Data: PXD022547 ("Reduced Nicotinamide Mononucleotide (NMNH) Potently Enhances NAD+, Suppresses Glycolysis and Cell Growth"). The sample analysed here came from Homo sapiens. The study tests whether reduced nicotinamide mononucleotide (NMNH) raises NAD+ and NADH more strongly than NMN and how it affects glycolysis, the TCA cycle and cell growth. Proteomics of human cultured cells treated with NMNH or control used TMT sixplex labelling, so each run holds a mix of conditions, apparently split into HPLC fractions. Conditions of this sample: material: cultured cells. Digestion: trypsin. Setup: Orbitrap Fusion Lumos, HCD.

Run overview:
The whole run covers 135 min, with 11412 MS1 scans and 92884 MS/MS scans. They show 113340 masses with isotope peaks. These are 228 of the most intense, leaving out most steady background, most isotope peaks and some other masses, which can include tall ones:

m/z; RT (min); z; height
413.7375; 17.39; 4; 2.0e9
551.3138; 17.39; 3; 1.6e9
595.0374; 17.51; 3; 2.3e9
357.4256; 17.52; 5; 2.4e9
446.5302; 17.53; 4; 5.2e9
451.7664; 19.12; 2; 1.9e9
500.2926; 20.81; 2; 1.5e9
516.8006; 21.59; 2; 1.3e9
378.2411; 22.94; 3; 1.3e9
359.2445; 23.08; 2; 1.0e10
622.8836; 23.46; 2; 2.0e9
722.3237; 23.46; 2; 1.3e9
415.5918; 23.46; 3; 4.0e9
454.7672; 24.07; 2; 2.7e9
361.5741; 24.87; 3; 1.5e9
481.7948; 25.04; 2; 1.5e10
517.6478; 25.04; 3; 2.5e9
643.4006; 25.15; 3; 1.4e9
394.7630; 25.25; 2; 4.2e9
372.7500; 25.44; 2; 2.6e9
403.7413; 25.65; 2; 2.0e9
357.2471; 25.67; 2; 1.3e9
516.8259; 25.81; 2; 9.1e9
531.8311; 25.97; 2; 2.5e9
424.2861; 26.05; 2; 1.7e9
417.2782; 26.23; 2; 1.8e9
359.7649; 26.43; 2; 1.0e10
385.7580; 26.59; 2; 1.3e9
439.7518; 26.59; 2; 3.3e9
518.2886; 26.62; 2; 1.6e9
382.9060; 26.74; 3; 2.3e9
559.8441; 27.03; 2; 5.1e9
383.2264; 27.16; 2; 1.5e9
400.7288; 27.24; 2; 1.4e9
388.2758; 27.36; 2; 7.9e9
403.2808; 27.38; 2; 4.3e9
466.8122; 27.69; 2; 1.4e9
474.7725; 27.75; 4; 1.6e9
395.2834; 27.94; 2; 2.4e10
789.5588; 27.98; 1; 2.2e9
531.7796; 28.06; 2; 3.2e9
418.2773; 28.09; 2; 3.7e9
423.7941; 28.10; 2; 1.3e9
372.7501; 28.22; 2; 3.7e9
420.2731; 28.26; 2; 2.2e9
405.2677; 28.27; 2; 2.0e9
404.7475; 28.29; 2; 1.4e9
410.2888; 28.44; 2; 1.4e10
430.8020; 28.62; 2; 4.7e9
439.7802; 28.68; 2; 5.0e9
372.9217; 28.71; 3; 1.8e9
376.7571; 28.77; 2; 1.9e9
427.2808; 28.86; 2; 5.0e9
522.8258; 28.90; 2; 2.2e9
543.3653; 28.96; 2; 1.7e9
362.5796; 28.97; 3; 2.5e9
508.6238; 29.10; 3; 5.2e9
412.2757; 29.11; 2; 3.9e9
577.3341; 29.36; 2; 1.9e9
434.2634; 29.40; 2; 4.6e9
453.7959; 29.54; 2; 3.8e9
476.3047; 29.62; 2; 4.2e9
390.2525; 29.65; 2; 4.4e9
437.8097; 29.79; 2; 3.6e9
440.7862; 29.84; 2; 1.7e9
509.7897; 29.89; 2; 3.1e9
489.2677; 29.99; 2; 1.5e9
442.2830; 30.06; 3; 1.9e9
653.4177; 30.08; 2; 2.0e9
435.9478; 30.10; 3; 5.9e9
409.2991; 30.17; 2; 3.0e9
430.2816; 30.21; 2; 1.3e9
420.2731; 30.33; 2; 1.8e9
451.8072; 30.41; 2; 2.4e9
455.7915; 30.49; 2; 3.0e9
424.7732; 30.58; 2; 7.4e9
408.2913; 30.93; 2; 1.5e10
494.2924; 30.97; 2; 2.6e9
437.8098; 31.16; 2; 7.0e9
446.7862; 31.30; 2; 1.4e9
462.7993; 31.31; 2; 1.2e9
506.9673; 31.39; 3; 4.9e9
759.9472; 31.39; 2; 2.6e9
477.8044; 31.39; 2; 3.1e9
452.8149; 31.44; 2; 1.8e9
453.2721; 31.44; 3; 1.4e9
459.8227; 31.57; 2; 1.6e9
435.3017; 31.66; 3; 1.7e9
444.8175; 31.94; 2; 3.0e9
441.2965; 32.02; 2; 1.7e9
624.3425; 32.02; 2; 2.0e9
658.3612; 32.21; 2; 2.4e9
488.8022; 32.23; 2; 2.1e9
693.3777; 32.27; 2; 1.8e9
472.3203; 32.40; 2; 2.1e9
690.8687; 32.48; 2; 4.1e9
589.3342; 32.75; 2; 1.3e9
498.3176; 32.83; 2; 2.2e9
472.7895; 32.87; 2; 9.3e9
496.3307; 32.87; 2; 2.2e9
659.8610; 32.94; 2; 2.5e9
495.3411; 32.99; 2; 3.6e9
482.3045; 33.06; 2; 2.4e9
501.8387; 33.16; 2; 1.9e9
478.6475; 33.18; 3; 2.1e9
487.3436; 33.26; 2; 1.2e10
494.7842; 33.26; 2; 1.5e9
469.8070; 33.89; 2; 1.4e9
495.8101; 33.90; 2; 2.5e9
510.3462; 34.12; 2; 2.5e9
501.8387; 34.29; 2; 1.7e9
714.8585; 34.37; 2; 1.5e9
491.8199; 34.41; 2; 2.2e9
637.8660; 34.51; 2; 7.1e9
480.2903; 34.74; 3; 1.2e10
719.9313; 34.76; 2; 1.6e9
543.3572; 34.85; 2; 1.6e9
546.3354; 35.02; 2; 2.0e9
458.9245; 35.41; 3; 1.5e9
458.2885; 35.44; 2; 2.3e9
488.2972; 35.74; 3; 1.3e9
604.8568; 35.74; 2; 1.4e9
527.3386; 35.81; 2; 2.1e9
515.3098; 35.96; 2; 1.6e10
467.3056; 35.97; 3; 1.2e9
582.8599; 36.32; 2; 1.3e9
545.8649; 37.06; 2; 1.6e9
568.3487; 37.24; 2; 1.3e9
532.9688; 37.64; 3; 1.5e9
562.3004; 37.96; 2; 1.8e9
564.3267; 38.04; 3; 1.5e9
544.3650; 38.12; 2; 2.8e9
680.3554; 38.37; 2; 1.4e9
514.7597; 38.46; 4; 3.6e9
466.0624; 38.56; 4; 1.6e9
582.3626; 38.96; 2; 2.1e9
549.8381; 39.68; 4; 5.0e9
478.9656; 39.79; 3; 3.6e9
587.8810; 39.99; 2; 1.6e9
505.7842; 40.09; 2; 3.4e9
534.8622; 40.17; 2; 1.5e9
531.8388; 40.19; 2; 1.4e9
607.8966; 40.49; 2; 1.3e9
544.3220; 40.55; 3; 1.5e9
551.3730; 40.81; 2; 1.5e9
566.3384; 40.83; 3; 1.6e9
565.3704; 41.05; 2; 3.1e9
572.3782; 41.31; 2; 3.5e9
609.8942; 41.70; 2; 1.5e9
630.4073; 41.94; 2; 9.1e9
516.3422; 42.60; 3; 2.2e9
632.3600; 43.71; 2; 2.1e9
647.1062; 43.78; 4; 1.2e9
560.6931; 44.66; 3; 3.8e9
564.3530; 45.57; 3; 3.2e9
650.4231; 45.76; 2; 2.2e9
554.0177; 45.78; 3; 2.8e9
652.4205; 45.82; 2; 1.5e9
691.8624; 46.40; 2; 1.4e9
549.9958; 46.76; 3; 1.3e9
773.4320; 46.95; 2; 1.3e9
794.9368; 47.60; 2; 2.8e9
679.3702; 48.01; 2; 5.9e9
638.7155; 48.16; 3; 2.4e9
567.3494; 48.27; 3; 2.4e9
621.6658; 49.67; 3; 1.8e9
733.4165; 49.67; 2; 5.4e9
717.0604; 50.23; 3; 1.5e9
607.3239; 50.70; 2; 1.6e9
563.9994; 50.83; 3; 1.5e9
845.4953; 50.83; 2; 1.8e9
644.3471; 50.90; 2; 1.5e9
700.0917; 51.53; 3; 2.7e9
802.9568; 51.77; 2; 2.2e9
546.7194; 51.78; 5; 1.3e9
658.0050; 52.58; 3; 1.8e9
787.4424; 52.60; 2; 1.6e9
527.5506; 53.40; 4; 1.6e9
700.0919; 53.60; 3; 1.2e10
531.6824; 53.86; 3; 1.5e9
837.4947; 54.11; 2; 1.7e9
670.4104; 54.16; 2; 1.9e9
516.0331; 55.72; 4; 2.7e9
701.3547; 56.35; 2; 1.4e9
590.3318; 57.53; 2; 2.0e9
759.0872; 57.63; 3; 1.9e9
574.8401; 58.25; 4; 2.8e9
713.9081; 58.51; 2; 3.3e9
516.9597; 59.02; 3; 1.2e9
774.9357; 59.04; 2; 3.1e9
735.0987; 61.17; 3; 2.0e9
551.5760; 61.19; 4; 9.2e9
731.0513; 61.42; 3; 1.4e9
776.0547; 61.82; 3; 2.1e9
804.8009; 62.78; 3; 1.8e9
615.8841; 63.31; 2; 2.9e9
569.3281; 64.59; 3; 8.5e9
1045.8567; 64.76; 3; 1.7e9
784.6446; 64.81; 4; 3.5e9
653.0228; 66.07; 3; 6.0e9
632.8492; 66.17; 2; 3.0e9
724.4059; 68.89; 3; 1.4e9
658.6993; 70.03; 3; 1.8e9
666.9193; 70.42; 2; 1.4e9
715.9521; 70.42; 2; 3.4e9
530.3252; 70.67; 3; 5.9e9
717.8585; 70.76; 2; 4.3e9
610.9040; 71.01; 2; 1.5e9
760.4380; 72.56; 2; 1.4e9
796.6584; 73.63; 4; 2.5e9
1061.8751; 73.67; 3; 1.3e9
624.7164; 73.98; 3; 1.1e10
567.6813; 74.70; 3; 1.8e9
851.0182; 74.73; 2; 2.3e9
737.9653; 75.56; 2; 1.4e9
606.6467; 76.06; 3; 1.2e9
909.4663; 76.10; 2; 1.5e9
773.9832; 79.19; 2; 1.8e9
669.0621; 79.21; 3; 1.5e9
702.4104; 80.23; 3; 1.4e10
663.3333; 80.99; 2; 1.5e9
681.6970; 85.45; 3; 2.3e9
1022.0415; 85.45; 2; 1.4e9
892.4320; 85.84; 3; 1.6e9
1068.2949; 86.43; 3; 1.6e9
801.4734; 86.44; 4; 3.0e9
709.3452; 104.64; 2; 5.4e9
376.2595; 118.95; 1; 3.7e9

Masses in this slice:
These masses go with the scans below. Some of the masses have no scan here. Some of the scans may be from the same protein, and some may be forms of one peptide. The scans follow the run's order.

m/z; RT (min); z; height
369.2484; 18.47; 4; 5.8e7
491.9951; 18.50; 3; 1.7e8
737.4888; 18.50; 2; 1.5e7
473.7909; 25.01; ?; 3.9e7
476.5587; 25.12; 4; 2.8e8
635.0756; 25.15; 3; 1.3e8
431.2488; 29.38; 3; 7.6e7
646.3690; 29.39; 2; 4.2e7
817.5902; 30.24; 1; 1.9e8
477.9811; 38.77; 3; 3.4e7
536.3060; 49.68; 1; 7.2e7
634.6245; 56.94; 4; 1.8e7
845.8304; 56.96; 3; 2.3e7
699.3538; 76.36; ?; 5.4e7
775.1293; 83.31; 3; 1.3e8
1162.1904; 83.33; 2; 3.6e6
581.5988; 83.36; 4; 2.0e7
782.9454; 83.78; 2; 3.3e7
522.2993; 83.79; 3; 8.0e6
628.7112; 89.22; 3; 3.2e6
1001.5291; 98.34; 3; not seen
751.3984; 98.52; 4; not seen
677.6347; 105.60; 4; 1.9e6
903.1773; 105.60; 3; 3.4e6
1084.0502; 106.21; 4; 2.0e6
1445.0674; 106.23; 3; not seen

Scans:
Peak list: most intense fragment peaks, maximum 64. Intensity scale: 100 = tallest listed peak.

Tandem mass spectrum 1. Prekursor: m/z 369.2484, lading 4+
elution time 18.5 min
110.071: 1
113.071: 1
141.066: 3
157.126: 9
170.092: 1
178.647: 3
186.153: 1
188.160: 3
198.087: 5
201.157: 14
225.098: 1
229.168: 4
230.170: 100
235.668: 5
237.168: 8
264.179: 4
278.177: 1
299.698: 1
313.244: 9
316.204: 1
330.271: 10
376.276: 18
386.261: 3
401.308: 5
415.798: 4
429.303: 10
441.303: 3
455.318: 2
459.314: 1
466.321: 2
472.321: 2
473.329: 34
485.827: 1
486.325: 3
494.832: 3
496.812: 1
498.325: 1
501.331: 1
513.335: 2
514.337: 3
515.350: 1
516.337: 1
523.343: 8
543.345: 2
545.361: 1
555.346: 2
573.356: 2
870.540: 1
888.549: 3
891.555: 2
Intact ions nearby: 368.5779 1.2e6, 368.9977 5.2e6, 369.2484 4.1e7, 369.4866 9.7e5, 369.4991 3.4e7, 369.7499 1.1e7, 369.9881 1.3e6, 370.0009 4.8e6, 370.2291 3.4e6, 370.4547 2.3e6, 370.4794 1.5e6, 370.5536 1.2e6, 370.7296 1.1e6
Likeliest peptide: K[+229.1629]AGGTK[+229.1629]PK[+229.1629] 0.90
Source protein: Histone H1.2 (H1-2, P16403)
Explained peaks: whole tag at 230.170, y2^2+ at 237.168, a1 at 330.271, y1 at 376.276, a2 at 401.308, y3^2+ at 415.798, b2 at 429.303, y2-18 at 455.318, y4^2+ at 466.321, y2 at 473.329, y5-18^2+ at 485.827, b3 at 486.325, y5^2+ at 494.832, GTK[+229.1629]-18 internal at 498.325, b6^2+ at 501.331, y6-18^2+ at 514.337, a4 at 515.350, GTK[+229.1629] internal at 516.337, y6^2+ at 523.343, b4 at 543.345, GGTK[+229.1629] internal at 573.356

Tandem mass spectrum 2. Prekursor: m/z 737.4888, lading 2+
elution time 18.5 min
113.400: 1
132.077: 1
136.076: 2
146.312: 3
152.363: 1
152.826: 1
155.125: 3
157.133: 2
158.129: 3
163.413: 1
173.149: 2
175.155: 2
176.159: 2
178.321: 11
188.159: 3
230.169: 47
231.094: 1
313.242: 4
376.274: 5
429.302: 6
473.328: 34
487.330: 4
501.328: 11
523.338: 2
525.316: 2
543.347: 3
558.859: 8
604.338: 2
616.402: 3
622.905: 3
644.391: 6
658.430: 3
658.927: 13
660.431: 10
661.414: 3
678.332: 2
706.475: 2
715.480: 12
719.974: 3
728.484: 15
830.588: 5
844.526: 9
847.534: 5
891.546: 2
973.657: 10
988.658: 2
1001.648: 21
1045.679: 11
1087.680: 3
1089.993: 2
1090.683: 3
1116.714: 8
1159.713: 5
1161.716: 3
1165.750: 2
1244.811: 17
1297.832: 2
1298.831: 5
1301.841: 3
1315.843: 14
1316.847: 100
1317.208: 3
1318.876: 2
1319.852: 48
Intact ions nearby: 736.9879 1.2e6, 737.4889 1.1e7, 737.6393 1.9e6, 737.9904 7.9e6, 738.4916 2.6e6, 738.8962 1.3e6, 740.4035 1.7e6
Same neutral mass as scan 1, at another charge and at about the same time. A modification may sit on another residue here, which would move the fragments between the two sites. Recurring here: scan 1's b2, b4, b6^2+, y1, y2 and y6^2+.
Likeliest peptide: [+229.1629]-KAGGTK[+229.1629]PK[+229.1629] 0.60 or K[+229.1629]AGGTK[+229.1629]PK[+229.1629] 0.30
Source protein: Histone H1.2 (H1-2, P16403)
Explained peaks (best match): whole tag at 230.169, y1 at 376.274, b2 at 429.302, y2 at 473.328, b6^2+ at 501.328, y6^2+ at 523.338, b4 at 543.347, y7^2+ at 558.859, b5 at 644.391, p-18^2+ at 728.484, y3 at 830.588, a6 at 973.657, y5 at 988.658, b6 at 1001.648, y6 at 1045.679, y7 at 1116.714

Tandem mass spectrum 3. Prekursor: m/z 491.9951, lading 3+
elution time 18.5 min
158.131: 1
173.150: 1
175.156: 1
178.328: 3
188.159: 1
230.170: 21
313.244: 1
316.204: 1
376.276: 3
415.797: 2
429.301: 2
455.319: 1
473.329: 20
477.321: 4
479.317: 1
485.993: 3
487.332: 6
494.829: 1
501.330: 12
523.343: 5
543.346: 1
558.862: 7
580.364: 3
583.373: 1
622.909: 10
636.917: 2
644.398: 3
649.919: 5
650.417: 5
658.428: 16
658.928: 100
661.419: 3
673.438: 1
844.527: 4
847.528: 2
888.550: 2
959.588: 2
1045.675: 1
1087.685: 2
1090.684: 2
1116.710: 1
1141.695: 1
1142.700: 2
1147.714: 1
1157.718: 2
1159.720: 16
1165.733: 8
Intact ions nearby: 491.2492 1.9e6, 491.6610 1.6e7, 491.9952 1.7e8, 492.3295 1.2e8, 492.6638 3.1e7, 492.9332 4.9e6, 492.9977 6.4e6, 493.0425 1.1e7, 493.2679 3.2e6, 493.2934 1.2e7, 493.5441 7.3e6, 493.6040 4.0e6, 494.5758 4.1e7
The same neutral mass as scan 1, at another charge and at about the same time. Recurring here: scan 1's b2, b4, b6^2+, y1, y2, y3^2+, y5^2+ and y6^2+.
Likeliest peptide: K[+229.1629]AGGTK[+229.1629]PK[+229.1629] 0.65 or [+229.1629]-KAGGTK[+229.1629]PK[+229.1629] 0.30
Source protein: Histone H1.2 (H1-2, P16403)
Explained peaks (best match): whole tag at 230.170, y1 at 376.276, y3^2+ at 415.797, b2 at 429.301, y2-18 at 455.319, y2 at 473.329, p-18^3+ at 485.993, y5^2+ at 494.829, b6^2+ at 501.330, y6^2+ at 523.343, b4 at 543.346, y7^2+ at 558.862, b5 at 644.398, y6 at 1045.675, y7 at 1116.710

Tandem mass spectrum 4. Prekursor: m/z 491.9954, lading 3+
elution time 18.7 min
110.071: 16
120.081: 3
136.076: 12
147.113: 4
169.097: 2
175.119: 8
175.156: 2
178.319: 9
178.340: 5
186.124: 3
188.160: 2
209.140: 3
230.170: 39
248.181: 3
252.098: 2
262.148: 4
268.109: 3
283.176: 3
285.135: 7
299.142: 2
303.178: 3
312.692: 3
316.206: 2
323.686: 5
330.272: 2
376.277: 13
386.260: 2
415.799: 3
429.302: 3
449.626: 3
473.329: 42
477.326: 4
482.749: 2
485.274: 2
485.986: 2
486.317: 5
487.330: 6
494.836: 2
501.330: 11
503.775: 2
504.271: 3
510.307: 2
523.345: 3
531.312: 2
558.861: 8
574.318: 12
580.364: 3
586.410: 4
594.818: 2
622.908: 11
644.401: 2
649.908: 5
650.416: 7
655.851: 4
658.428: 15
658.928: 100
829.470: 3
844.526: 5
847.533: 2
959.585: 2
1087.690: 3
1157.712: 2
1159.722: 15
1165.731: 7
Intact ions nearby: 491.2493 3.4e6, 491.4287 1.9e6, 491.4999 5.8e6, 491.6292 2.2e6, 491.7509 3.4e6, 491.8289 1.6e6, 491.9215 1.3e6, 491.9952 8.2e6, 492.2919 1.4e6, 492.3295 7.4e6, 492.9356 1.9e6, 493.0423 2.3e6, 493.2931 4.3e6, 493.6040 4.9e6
The same neutral mass as scan 1, at another charge and at about the same time. The peaks in common include scan 1's b2, b3, b6^2+, y1, y2, y3^2+, y5^2+ and y6^2+.
Likeliest peptide: K[+229.1629]AGGTK[+229.1629]PK[+229.1629] 0.55 or [+229.1629]-KAGGTK[+229.1629]PK[+229.1629] 0.30
Source protein: Histone H1.2 (H1-2, P16403)
Explained peaks (best match): whole tag at 230.170, a1 at 330.272, y1 at 376.277, y3^2+ at 415.799, b2 at 429.302, y2 at 473.329, p-18^3+ at 485.986, b3 at 486.317, y5^2+ at 494.836, b6^2+ at 501.330, y6^2+ at 523.345, y7^2+ at 558.861, b5 at 644.401

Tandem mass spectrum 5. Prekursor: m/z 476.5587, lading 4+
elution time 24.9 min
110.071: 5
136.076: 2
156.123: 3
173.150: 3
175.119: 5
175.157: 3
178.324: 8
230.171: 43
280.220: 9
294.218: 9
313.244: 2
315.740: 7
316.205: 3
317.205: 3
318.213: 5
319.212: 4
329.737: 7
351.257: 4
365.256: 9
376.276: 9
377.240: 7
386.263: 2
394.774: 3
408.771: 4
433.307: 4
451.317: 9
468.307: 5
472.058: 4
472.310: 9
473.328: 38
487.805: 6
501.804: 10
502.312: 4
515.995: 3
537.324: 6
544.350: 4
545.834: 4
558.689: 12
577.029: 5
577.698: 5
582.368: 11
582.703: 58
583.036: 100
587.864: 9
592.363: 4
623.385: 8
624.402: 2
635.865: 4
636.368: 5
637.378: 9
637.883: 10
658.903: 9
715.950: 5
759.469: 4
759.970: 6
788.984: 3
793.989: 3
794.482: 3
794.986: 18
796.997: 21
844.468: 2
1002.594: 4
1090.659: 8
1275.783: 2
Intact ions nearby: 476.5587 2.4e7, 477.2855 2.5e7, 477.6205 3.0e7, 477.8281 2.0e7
Likeliest peptide: [+229.1629]-K[+229.1629]AASGEAK[+229.1629]PK[+229.1629] 0.99
Source protein: Histone H1.2 (H1-2, P16403) (or a close relative)
Explained peaks: whole tag at 230.171, b1^2+ at 294.218, b2^2+ at 329.737, b3^2+ at 365.256, y1 at 376.276, b4^2+ at 408.771, y4^2+ at 451.317, p-18^4+ at 472.058, y2 at 473.328, b6^2+ at 501.804, b7^2+ at 537.324, y6^2+ at 544.350, y7^2+ at 587.864, y8^2+ at 623.385, y9^2+ at 658.903, b8^2+ at 715.950, b6 at 1002.594

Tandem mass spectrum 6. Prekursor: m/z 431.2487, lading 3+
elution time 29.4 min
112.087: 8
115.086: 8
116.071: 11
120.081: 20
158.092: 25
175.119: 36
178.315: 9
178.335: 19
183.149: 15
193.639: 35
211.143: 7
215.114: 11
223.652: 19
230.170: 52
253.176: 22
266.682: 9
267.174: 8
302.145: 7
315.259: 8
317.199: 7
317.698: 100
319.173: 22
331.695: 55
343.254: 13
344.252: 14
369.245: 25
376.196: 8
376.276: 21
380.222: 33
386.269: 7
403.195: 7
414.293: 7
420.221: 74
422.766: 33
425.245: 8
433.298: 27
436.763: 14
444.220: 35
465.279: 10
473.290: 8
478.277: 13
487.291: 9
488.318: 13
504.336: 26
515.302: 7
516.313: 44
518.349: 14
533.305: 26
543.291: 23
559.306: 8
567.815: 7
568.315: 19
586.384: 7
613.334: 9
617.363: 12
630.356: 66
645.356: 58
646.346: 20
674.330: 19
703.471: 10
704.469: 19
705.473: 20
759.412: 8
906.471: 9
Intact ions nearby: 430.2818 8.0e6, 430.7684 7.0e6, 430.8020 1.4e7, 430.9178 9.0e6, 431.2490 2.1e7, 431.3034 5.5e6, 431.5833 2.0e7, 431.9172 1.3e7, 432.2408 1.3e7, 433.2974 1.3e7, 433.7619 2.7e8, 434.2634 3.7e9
Likeliest peptide: [+229.1629]-RFEPLTSGR 0.99
Source protein: Protein arginine N-methyltransferase 7 (PRMT7, Q9NVM4)
Explained peaks: R-17 immonium at 112.087, F immonium at 120.081, y1-17 at 158.092, y1 at 175.119, PL-28 internal at 183.149, b1^2+ at 193.639, PL internal at 211.143, y2-17 at 215.114, whole tag at 230.170, b2^2+ at 267.174, y3-17 at 302.145, y3 at 319.173, b3^2+ at 331.695, b4^2+ at 380.222, b1 at 386.269, y4-17 at 403.195, y4 at 420.221, p-18^3+ at 425.245, b5^2+ at 436.763, b6-18^2+ at 478.277, b6^2+ at 487.291, b2-17 at 516.313, y5 at 533.305, y6-17 at 613.334, y6 at 630.356, b3-17 at 645.356, y8 at 906.471

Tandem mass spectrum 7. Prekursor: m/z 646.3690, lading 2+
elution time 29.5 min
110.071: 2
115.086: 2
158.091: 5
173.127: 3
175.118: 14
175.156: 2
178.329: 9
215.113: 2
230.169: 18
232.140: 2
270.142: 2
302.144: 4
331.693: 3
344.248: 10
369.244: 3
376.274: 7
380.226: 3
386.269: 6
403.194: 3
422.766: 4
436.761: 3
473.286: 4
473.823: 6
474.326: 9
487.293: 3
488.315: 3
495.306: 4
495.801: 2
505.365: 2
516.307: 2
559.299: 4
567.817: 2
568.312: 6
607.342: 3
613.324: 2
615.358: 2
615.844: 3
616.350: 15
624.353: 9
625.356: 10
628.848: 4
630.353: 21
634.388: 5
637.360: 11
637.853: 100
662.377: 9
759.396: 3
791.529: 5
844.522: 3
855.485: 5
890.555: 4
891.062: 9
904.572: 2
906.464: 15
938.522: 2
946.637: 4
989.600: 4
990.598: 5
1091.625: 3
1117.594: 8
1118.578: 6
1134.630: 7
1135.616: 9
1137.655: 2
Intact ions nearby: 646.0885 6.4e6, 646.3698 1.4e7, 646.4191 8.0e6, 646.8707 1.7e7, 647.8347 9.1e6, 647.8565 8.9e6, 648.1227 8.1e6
Same neutral mass as scan 6, in a different charge state and at about the same time. The peaks in common include that scan's b1, b5^2+, y1, y6 and y8.
Likeliest peptide: [+229.1629]-RFEPLTSGR 0.99
Source protein: Protein arginine N-methyltransferase 7 (PRMT7, Q9NVM4)
Explained peaks: y1-17 at 158.091, y1 at 175.118, y2-17 at 215.113, whole tag at 230.169, y2 at 232.140, y3-17 at 302.144, b1 at 386.269, y4-17 at 403.194, b5^2+ at 436.761, b2-17 at 516.307, y6-17 at 613.324, y6 at 630.353, a3 at 634.388, p-18^2+ at 637.360, p-17^2+ at 637.853, b3 at 662.377, y7 at 759.396, b5-17 at 855.485, y8 at 906.464

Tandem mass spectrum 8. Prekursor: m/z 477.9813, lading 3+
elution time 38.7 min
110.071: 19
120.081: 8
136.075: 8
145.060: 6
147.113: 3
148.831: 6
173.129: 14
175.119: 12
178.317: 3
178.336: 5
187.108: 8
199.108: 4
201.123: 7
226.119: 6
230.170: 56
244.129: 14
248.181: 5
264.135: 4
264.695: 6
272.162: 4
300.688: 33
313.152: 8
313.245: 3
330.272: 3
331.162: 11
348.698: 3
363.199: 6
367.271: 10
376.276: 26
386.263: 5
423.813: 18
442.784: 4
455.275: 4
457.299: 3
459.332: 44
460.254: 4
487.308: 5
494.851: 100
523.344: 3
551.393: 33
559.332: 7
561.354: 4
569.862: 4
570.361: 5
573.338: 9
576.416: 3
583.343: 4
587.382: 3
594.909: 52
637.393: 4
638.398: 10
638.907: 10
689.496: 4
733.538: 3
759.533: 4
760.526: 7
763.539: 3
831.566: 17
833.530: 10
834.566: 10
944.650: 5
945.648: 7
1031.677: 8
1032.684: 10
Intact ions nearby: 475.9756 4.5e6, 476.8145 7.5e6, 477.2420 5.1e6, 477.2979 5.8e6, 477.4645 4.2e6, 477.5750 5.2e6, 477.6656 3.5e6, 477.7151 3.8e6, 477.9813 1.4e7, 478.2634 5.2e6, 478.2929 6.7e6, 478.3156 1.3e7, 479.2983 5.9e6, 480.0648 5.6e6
Likeliest peptide: SGVSLAALK[+229.1629]K[+229.1629] 0.99
Source protein: Histone H1.2 (H1-2, P16403) (or a close relative)
Explained peaks: b2 at 145.060, SL-28 internal at 173.129, VS internal at 187.108, SL internal at 201.123, b3-18 at 226.119, whole tag at 230.170, b3 at 244.129, SLA internal at 272.162, b4-18 at 313.152, b4 at 331.162, y2^2+ at 367.271, y1 at 376.276, y3^2+ at 423.813, y4^2+ at 459.332, y5^2+ at 494.851, y6^2+ at 551.393, y7^2+ at 594.909, y2 at 733.538

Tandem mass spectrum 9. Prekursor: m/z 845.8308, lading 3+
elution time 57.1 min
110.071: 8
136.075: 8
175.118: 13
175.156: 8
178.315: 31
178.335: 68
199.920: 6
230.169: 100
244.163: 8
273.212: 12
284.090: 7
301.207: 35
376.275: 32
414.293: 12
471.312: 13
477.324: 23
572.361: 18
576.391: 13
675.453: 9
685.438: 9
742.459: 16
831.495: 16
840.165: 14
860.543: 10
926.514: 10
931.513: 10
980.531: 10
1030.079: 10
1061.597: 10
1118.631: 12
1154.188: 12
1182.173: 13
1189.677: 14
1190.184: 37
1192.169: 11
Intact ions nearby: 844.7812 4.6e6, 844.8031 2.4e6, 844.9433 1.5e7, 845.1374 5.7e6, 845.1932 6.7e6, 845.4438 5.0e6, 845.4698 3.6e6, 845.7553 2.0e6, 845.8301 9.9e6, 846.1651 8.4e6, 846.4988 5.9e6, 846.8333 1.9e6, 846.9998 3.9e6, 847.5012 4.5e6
Likeliest peptide: [+229.1629]-ALGTLGMTTNEK[+229.1629]GQVVTK[+229.1629] 0.99
Source protein: E3 ubiquitin-protein ligase UBR4 (UBR4, Q5T4S7)
Explained peaks: whole tag at 230.169, a1 at 273.212, b1 at 301.207, y1 at 376.275, b2 at 414.293, b3 at 471.312, y2 at 477.324, b4 at 572.361, y3 at 576.391, y4 at 675.453, b5 at 685.438, b6 at 742.459, p-17^3+ at 840.165, y6 at 860.543, b16^2+ at 1030.079, y16^2+ at 1061.597

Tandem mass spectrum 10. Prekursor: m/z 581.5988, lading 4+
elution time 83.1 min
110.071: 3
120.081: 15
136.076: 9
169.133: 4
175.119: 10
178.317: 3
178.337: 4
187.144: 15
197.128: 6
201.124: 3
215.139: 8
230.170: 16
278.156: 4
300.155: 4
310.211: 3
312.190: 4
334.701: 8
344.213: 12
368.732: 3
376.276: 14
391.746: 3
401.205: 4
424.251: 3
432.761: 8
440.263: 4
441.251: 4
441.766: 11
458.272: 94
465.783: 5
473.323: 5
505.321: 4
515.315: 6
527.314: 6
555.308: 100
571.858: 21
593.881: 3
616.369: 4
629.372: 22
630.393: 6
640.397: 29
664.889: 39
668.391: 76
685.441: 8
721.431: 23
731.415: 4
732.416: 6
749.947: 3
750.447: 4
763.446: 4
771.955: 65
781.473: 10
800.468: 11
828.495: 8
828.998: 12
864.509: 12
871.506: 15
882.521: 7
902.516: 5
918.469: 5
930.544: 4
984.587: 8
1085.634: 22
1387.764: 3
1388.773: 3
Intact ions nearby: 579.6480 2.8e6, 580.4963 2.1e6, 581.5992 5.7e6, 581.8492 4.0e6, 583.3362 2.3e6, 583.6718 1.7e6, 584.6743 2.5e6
Likeliest peptide: [+229.1629]-GGPNIITLADIVK[+229.1629]DPVSR 0.99
Source protein: Casein kinase II subunit alpha (CSNK2A1, P68400) (or a close relative)
Explained peaks: PV-28 internal at 169.133, y1 at 175.119, IT-28 internal at 187.144, PV internal at 197.128, IT internal at 215.139, whole tag at 230.170, LAD internal at 300.155, b2 at 344.213, TLAD internal at 401.205, y4-18 at 440.263, y4 at 458.272, y6^2+ at 465.783, y7^2+ at 515.315, a4 at 527.314, b4 at 555.308, y8^2+ at 571.858, y9^2+ at 629.372, a5 at 640.397, y10^2+ at 664.889, b5 at 668.391, DIVK[+229.1629] internal at 685.441, y11^2+ at 721.431, y12-17^2+ at 763.446, y12^2+ at 771.955, b6 at 781.473, y13^2+ at 828.495, y13^2+ isotope at 828.998, b7-18 at 864.509, b7 at 882.521

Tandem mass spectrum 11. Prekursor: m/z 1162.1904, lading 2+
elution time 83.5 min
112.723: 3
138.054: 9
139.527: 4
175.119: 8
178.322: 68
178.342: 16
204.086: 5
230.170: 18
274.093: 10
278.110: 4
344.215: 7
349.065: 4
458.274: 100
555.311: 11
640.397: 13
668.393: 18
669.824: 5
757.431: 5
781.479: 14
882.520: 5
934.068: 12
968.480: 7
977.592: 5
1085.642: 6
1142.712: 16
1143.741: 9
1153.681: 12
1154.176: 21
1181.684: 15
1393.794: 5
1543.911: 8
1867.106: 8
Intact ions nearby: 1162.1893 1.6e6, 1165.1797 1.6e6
Same neutral mass as scan 10, at another charge and at about the same time. The peaks in common include that scan's b2, b4, b5, b6, b7, y1 and y4.
Likeliest peptide: [+229.1629]-GGPNIITLADIVK[+229.1629]DPVSR 0.90
Source protein: Casein kinase II subunit alpha (CSNK2A1, P68400) (or a close relative)
Explained peaks: y1 at 175.119, whole tag at 230.170, b2 at 344.215, y4 at 458.274, b4 at 555.311, a5 at 640.397, b5 at 668.393, b6 at 781.479, b7 at 882.520, b8-18 at 977.592, y8 at 1142.712, p-17^2+ at 1153.681, p-17^2+ isotope at 1154.176, b10 at 1181.684

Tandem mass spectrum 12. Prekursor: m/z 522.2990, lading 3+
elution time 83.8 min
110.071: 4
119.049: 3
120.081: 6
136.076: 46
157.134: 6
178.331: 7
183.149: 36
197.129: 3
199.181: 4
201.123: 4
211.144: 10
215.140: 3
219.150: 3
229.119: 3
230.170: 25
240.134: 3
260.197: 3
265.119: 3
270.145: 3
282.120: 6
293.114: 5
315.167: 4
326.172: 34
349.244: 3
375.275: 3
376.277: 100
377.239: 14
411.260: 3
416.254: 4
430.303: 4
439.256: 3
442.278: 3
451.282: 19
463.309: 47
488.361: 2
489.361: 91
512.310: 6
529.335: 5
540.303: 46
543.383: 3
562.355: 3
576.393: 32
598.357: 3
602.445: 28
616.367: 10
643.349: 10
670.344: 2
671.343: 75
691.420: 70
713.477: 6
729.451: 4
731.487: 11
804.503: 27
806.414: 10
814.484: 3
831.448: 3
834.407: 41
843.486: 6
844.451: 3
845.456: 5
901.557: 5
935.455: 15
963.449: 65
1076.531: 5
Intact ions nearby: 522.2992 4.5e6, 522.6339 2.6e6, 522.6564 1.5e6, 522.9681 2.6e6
Likeliest peptide: [+229.1629]-FYMYEILK[+229.1629] 0.95
Source protein: Casein kinase II subunit alpha (CSNK2A1, P68400) (or a close relative)
Explained peaks: F immonium at 120.081, Y immonium at 136.076, whole tag at 230.170, YE-28 internal at 265.119, YE internal at 293.114, a1 at 349.244, y1 at 376.277, b1 at 377.239, y2 at 489.361, a2 at 512.310, b2 at 540.303, y3 at 602.445, a3 at 643.349, b3 at 671.343, y4-18 at 713.477, y4 at 731.487, a4 at 806.414, b4 at 834.407, a5 at 935.455, b5 at 963.449, b6 at 1076.531

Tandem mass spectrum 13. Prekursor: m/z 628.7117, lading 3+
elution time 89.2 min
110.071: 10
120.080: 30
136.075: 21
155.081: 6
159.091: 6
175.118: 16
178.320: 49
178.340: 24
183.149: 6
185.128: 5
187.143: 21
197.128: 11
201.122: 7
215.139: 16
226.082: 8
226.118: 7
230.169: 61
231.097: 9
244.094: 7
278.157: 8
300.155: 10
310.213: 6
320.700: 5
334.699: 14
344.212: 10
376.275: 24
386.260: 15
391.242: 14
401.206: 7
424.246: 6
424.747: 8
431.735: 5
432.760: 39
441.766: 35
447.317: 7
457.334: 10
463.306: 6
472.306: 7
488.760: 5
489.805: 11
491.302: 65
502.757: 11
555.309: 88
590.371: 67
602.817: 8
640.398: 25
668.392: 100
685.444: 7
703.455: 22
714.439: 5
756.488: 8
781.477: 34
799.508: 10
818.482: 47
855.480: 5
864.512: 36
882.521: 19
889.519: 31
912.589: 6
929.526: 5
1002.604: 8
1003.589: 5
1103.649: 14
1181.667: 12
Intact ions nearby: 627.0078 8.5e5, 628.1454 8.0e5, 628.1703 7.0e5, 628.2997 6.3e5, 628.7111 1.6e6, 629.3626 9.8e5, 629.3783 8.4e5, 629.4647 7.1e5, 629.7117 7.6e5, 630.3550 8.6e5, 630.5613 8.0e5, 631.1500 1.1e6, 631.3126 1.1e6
Compared with scan 10, the neutral mass is about 439.25 Da lighter. The peaks in common include scan 10's b2, b4, b5, b6 and b7.
Likeliest peptide: [+229.1629]-GGPNIITLADIVK[+229.1629]D 0.99
Source protein: Casein kinase II subunit alpha (CSNK2A1, P68400) (or a close relative)
Explained peaks: GP internal at 155.081, LA internal at 185.128, IT-28 internal at 187.143, IT-18 internal at 197.128, IT internal at 215.139, whole tag at 230.169, LAD internal at 300.155, b2 at 344.212, VK[+229.1629] internal at 457.334, y2 at 491.302, b4 at 555.309, y3 at 590.371, a5 at 640.398, b5 at 668.392, y4-18 at 685.444, y4 at 703.455, b6 at 781.477, y5 at 818.482, b7-18 at 864.512, b7 at 882.521, y6 at 889.519, y7 at 1002.604, y8 at 1103.649, b10 at 1181.667

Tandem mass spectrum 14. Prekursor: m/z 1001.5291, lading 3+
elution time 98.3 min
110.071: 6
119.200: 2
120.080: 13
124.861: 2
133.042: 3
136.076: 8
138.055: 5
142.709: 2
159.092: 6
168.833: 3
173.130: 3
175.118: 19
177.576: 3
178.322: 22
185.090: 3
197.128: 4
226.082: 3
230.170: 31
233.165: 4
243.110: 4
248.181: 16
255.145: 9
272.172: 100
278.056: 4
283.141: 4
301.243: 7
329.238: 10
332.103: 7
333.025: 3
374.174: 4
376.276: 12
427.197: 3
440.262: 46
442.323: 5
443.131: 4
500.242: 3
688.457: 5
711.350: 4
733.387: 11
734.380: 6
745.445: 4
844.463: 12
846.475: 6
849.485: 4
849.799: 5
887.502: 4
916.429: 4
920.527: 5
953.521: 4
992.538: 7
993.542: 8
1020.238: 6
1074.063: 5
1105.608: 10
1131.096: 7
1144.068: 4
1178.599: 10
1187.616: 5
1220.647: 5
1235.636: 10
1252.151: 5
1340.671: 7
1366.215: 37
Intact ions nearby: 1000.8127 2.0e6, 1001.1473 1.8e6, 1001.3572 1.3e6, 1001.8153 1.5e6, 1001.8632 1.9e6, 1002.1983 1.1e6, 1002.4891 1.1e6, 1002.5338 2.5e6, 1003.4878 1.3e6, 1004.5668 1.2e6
Likeliest peptide: [+229.1629]-VLGTEDLYDYIDK[+229.1629]YNIELDPR 0.99
Source protein: Casein kinase II subunit alpha (CSNK2A1, P68400)
Explained peaks: Y immonium at 136.076, y1 at 175.118, whole tag at 230.170, y2-17 at 255.145, y2 at 272.172, a1 at 301.243, b1 at 329.238, b2 at 442.323, b6 at 844.463, b13^2+ at 992.538, b14^2+ at 1074.063, b15^2+ at 1131.096, b16^2+ at 1187.616, b9 at 1235.636, b17^2+ at 1252.151, b19^2+ at 1366.215

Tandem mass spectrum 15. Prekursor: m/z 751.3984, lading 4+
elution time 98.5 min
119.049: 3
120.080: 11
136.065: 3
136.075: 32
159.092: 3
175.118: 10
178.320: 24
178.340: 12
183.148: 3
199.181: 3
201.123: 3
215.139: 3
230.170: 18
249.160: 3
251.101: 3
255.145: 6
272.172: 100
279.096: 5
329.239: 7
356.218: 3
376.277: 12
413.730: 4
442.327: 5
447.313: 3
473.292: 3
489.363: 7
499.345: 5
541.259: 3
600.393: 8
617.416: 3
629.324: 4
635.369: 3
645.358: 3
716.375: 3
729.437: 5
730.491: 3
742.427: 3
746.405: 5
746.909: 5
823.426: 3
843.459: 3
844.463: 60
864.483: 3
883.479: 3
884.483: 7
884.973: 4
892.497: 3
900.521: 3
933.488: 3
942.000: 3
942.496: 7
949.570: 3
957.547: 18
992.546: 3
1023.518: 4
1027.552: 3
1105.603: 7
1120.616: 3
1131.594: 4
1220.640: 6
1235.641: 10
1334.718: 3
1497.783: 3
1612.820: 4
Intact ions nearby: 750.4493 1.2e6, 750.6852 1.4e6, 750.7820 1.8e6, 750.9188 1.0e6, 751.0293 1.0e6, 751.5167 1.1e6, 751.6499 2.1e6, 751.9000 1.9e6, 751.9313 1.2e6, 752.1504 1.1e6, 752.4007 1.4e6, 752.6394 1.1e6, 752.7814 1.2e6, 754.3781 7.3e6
The same neutral mass as scan 14, in a different charge state and at about the same time. Recurring here: that scan's b1, b2, b6, b9, b13^2+, y1 and y2.
Likeliest peptide: [+229.1629]-VLGTEDLYDYIDK[+229.1629]YNIELDPR 0.99
Source protein: Casein kinase II subunit alpha (CSNK2A1, P68400)
Explained peaks: Y immonium at 136.075, y1 at 175.118, whole tag at 230.170, YD-28 internal at 251.101, y2-17 at 255.145, y2 at 272.172, YD internal at 279.096, b1 at 329.239, IEL internal at 356.218, b2 at 442.327, DK[+229.1629] internal at 473.292, b3 at 499.345, b4 at 600.393, y5 at 629.324, K[+229.1629]YN internal at 635.369, b5 at 729.437, y10^2+ at 746.405, p-18^4+ at 746.909, b6 at 844.463, y12^2+ at 884.483, y13-17^2+ at 933.488, y13^2+ at 942.000, b7 at 957.547, b13^2+ at 992.546, y14^2+ at 1023.518, b8 at 1120.616, b9 at 1235.641

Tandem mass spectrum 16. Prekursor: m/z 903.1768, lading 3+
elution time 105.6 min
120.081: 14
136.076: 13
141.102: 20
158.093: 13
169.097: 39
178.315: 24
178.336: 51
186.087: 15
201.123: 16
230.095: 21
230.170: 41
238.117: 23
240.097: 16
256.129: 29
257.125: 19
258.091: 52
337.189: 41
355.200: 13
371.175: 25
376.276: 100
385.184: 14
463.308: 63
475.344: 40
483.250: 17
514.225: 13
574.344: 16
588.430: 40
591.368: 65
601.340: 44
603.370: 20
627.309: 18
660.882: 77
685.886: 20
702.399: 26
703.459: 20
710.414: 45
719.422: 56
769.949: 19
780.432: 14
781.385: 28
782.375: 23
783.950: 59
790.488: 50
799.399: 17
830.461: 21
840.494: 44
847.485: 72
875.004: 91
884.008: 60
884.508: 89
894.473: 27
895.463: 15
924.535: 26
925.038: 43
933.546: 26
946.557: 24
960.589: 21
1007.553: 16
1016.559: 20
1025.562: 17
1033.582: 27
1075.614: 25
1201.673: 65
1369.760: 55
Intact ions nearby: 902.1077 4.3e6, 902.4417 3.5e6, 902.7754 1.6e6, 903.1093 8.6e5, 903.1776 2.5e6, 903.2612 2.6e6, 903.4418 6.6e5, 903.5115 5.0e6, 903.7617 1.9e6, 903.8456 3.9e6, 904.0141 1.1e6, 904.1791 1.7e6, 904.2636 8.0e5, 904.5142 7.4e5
Likeliest peptide: NAAQELATLLLSLPAPASVQQQSK[+229.1629] 0.99
Source protein: E3 ubiquitin-protein ligase UBR4 (UBR4, Q5T4S7)
Explained peaks: PA-28 internal at 141.102, a2 at 158.093, PA internal at 169.097, b2 at 186.087, LS internal at 201.123, whole tag at 230.170, PAS-18 internal at 238.117, b3-17 at 240.097, PAS internal at 256.129, b3 at 257.125, PAPA internal at 337.189, PASV internal at 355.200, y1 at 376.276, b4 at 385.184, y2 at 463.308, b5 at 514.225, y3-17 at 574.344, y3 at 591.368, y9^2+ at 601.340, b6 at 627.309, y4-17 at 702.399, y4 at 719.422, b8-18 at 781.385, b8-17 at 782.375, b8 at 799.399, y5-17 at 830.461, y5 at 847.485, b9-18 at 894.473, y6 at 946.557, b10-18 at 1007.553, y7-17 at 1016.559, b10 at 1025.562, y7 at 1033.582, y9 at 1201.673, y11 at 1369.760

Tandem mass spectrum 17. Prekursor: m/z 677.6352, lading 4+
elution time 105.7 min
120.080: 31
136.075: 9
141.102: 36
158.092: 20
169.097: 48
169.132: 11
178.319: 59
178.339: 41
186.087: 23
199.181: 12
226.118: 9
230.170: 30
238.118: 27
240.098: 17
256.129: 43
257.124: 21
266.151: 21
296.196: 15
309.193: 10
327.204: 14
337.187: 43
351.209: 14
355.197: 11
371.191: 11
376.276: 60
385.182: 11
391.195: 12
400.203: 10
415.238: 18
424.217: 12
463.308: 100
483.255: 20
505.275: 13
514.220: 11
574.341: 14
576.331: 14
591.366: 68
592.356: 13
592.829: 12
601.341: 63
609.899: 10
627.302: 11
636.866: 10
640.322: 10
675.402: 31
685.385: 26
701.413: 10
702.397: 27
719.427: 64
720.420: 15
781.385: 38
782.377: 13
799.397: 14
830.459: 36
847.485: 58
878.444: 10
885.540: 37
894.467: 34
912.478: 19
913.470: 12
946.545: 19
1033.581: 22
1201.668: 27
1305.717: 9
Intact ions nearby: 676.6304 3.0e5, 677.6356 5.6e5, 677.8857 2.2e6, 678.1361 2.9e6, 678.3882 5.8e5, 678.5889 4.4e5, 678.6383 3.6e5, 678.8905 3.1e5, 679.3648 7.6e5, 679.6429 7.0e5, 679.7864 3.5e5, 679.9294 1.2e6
Same neutral mass as scan 16, at another charge and at about the same time. The peaks in common include scan 16's y2, y3, y4, y5, y6, y7, y9 and y9^2+.
Likeliest peptide: NAAQELATLLLSLPAPASVQQQSK[+229.1629] 0.99
Source protein: E3 ubiquitin-protein ligase UBR4 (UBR4, Q5T4S7)
Explained peaks: PA-28 internal at 141.102, a2 at 158.092, PA internal at 169.097, b2 at 186.087, whole tag at 230.170, PAS-18 internal at 238.118, b3-17 at 240.098, PAS internal at 256.129, b3 at 257.124, PAP internal at 266.151, PAPA internal at 337.187, y4-18^2+ at 351.209, PASV internal at 355.197, QEL internal at 371.191, y1 at 376.276, b4 at 385.182, y5-18^2+ at 415.238, PAPAS internal at 424.217, y2 at 463.308, PASVQ internal at 483.255, b5 at 514.220, y3-17 at 574.341, y3 at 591.366, y9-17^2+ at 592.829, y9^2+ at 601.341, b6 at 627.302, y10^2+ at 636.866, y11^2+ at 685.385, y4-18 at 701.413, y4-17 at 702.397, y4 at 719.427, b8-18 at 781.385, b8-17 at 782.377, b8 at 799.397, y5-17 at 830.459, y5 at 847.485, b9-18 at 894.467, b9 at 912.478, y6 at 946.545, y7 at 1033.581, y9 at 1201.668

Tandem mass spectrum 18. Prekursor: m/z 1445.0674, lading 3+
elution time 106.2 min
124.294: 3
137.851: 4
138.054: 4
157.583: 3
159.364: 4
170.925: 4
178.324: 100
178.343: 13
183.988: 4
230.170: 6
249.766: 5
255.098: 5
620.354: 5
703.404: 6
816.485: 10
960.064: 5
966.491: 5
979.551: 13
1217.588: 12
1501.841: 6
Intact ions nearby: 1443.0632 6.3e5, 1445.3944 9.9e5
Likeliest peptide: [+229.1629]-LC[+57.0215]SIIYPEENEVTEFFVTLEK[+229.1629]DPQQEDFLQGR selected as M+1 0.60
Source protein: E3 ubiquitin-protein ligase UBR4 (UBR4, Q5T4S7), if the peptide is right
Explained peaks: whole tag at 230.170, y5 at 620.354, b4 at 703.404, b5 at 816.485, y14^2+ at 966.491, b6 at 979.551, y10 at 1217.588

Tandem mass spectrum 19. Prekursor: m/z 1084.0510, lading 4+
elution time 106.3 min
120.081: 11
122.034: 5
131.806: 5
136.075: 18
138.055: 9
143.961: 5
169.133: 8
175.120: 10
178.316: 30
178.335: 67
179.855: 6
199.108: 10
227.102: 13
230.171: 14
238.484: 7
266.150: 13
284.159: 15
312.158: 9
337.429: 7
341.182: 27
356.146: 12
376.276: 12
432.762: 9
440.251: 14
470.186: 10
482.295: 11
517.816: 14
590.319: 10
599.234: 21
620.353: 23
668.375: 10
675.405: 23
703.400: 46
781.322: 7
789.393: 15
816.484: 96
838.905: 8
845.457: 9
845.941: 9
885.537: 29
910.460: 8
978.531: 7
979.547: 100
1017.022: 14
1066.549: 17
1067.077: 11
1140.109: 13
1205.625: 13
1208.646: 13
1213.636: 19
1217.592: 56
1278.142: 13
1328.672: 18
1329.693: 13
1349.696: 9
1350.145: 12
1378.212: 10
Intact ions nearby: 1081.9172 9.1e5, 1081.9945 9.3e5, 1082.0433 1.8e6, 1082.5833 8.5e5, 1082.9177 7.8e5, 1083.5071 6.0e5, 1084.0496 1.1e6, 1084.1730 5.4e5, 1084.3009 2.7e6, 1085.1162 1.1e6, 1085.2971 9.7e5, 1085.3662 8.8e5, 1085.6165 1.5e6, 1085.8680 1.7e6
Likeliest peptide: [+229.1629]-LC[+57.0215]SIIYPEENEVTEFFVTLEK[+229.1629]DPQQEDFLQGR selected as M+1 0.99
Source protein: E3 ubiquitin-protein ligase UBR4 (UBR4, Q5T4S7)
Explained peaks: F immonium at 120.081, Y immonium at 136.075, y1 at 175.120, PE-28 internal at 199.108, PE internal at 227.102, whole tag at 230.171, PEE internal at 356.146, PEEN internal at 470.186, b3 at 590.319, PEENE internal at 599.234, y5 at 620.353, a4 at 675.405, b4 at 703.400, b5 at 816.484, y12^2+ at 845.457, b6 at 979.547, y15^2+ at 1017.022, y16^2+ at 1066.549, y17^2+ at 1140.109, b8 at 1205.625, y18^2+ at 1213.636, y10 at 1217.592, y19^2+ at 1278.142, y20^2+ at 1328.672, y21^2+ at 1378.212

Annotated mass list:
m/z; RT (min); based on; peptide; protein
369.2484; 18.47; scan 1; K[+229.1629]AGGTK[+229.1629]PK[+229.1629]; H1-2
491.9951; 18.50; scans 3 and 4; K[+229.1629]AGGTK[+229.1629]PK[+229.1629] (site uncertain); H1-2
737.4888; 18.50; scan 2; [+229.1629]-KAGGTK[+229.1629]PK[+229.1629] (site uncertain); H1-2
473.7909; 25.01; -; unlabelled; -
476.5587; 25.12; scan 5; [+229.1629]-K[+229.1629]AASGEAK[+229.1629]PK[+229.1629]; H1-2 (or a close relative)
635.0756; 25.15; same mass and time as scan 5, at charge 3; [+229.1629]-K[+229.1629]AASGEAK[+229.1629]PK[+229.1629]; H1-2 (or a close relative)
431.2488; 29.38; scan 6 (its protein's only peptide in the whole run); [+229.1629]-RFEPLTSGR; PRMT7 (rests on one peptide)
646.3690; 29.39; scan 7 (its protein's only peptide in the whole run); [+229.1629]-RFEPLTSGR; PRMT7 (rests on one peptide)
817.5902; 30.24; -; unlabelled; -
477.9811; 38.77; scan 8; SGVSLAALK[+229.1629]K[+229.1629]; H1-2 (or a close relative)
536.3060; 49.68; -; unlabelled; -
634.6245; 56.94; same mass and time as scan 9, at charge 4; [+229.1629]-ALGTLGMTTNEK[+229.1629]GQVVTK[+229.1629]; UBR4
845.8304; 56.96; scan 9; [+229.1629]-ALGTLGMTTNEK[+229.1629]GQVVTK[+229.1629]; UBR4
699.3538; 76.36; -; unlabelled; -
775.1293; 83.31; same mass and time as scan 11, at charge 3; [+229.1629]-GGPNIITLADIVK[+229.1629]DPVSR; CSNK2A1 (or a close relative)
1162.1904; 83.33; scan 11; [+229.1629]-GGPNIITLADIVK[+229.1629]DPVSR; CSNK2A1 (or a close relative)
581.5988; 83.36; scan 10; [+229.1629]-GGPNIITLADIVK[+229.1629]DPVSR; CSNK2A1 (or a close relative)
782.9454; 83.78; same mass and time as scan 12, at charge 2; [+229.1629]-FYMYEILK[+229.1629]; CSNK2A1 (or a close relative)
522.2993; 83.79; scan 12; [+229.1629]-FYMYEILK[+229.1629]; CSNK2A1 (or a close relative)
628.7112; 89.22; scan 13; [+229.1629]-GGPNIITLADIVK[+229.1629]D; CSNK2A1 (or a close relative)
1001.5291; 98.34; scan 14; [+229.1629]-VLGTEDLYDYIDK[+229.1629]YNIELDPR; CSNK2A1
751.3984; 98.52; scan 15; [+229.1629]-VLGTEDLYDYIDK[+229.1629]YNIELDPR; CSNK2A1
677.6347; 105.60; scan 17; NAAQELATLLLSLPAPASVQQQSK[+229.1629]; UBR4
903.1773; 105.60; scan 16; NAAQELATLLLSLPAPASVQQQSK[+229.1629]; UBR4
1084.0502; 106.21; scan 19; [+229.1629]-LC[+57.0215]SIIYPEENEVTEFFVTLEK[+229.1629]DPQQEDFLQGR selected as M+1; UBR4
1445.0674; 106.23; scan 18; [+229.1629]-LC[+57.0215]SIIYPEENEVTEFFVTLEK[+229.1629]DPQQEDFLQGR selected as M+1 (uncertain); UBR4, if the peptide is right

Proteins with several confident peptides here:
- Scans 1, 2, 3, 4, 5 and 8: 3 peptides of Histone H1.2 (H1-2, P16403). These scans cover residues 55-64, 110-119 and 122-129 of its 213 residues. 2 of the peptides could also come from a close relative.
- Scans 9, 16, 17 and 19: 3 peptides of E3 ubiquitin-protein ligase UBR4 (UBR4, Q5T4S7). These scans cover residues 2503-2526, 4335-4366 and 4803-4820 of its 5183 residues. Scan 18 may belong here too.
- Scans 10, 11, 12, 13, 14 and 15: 4 peptides of Casein kinase II subunit alpha (CSNK2A1, P68400). These scans cover residues 90-107, 135-142 and 248-268 of its 391 residues. 3 of the peptides could also come from a close relative.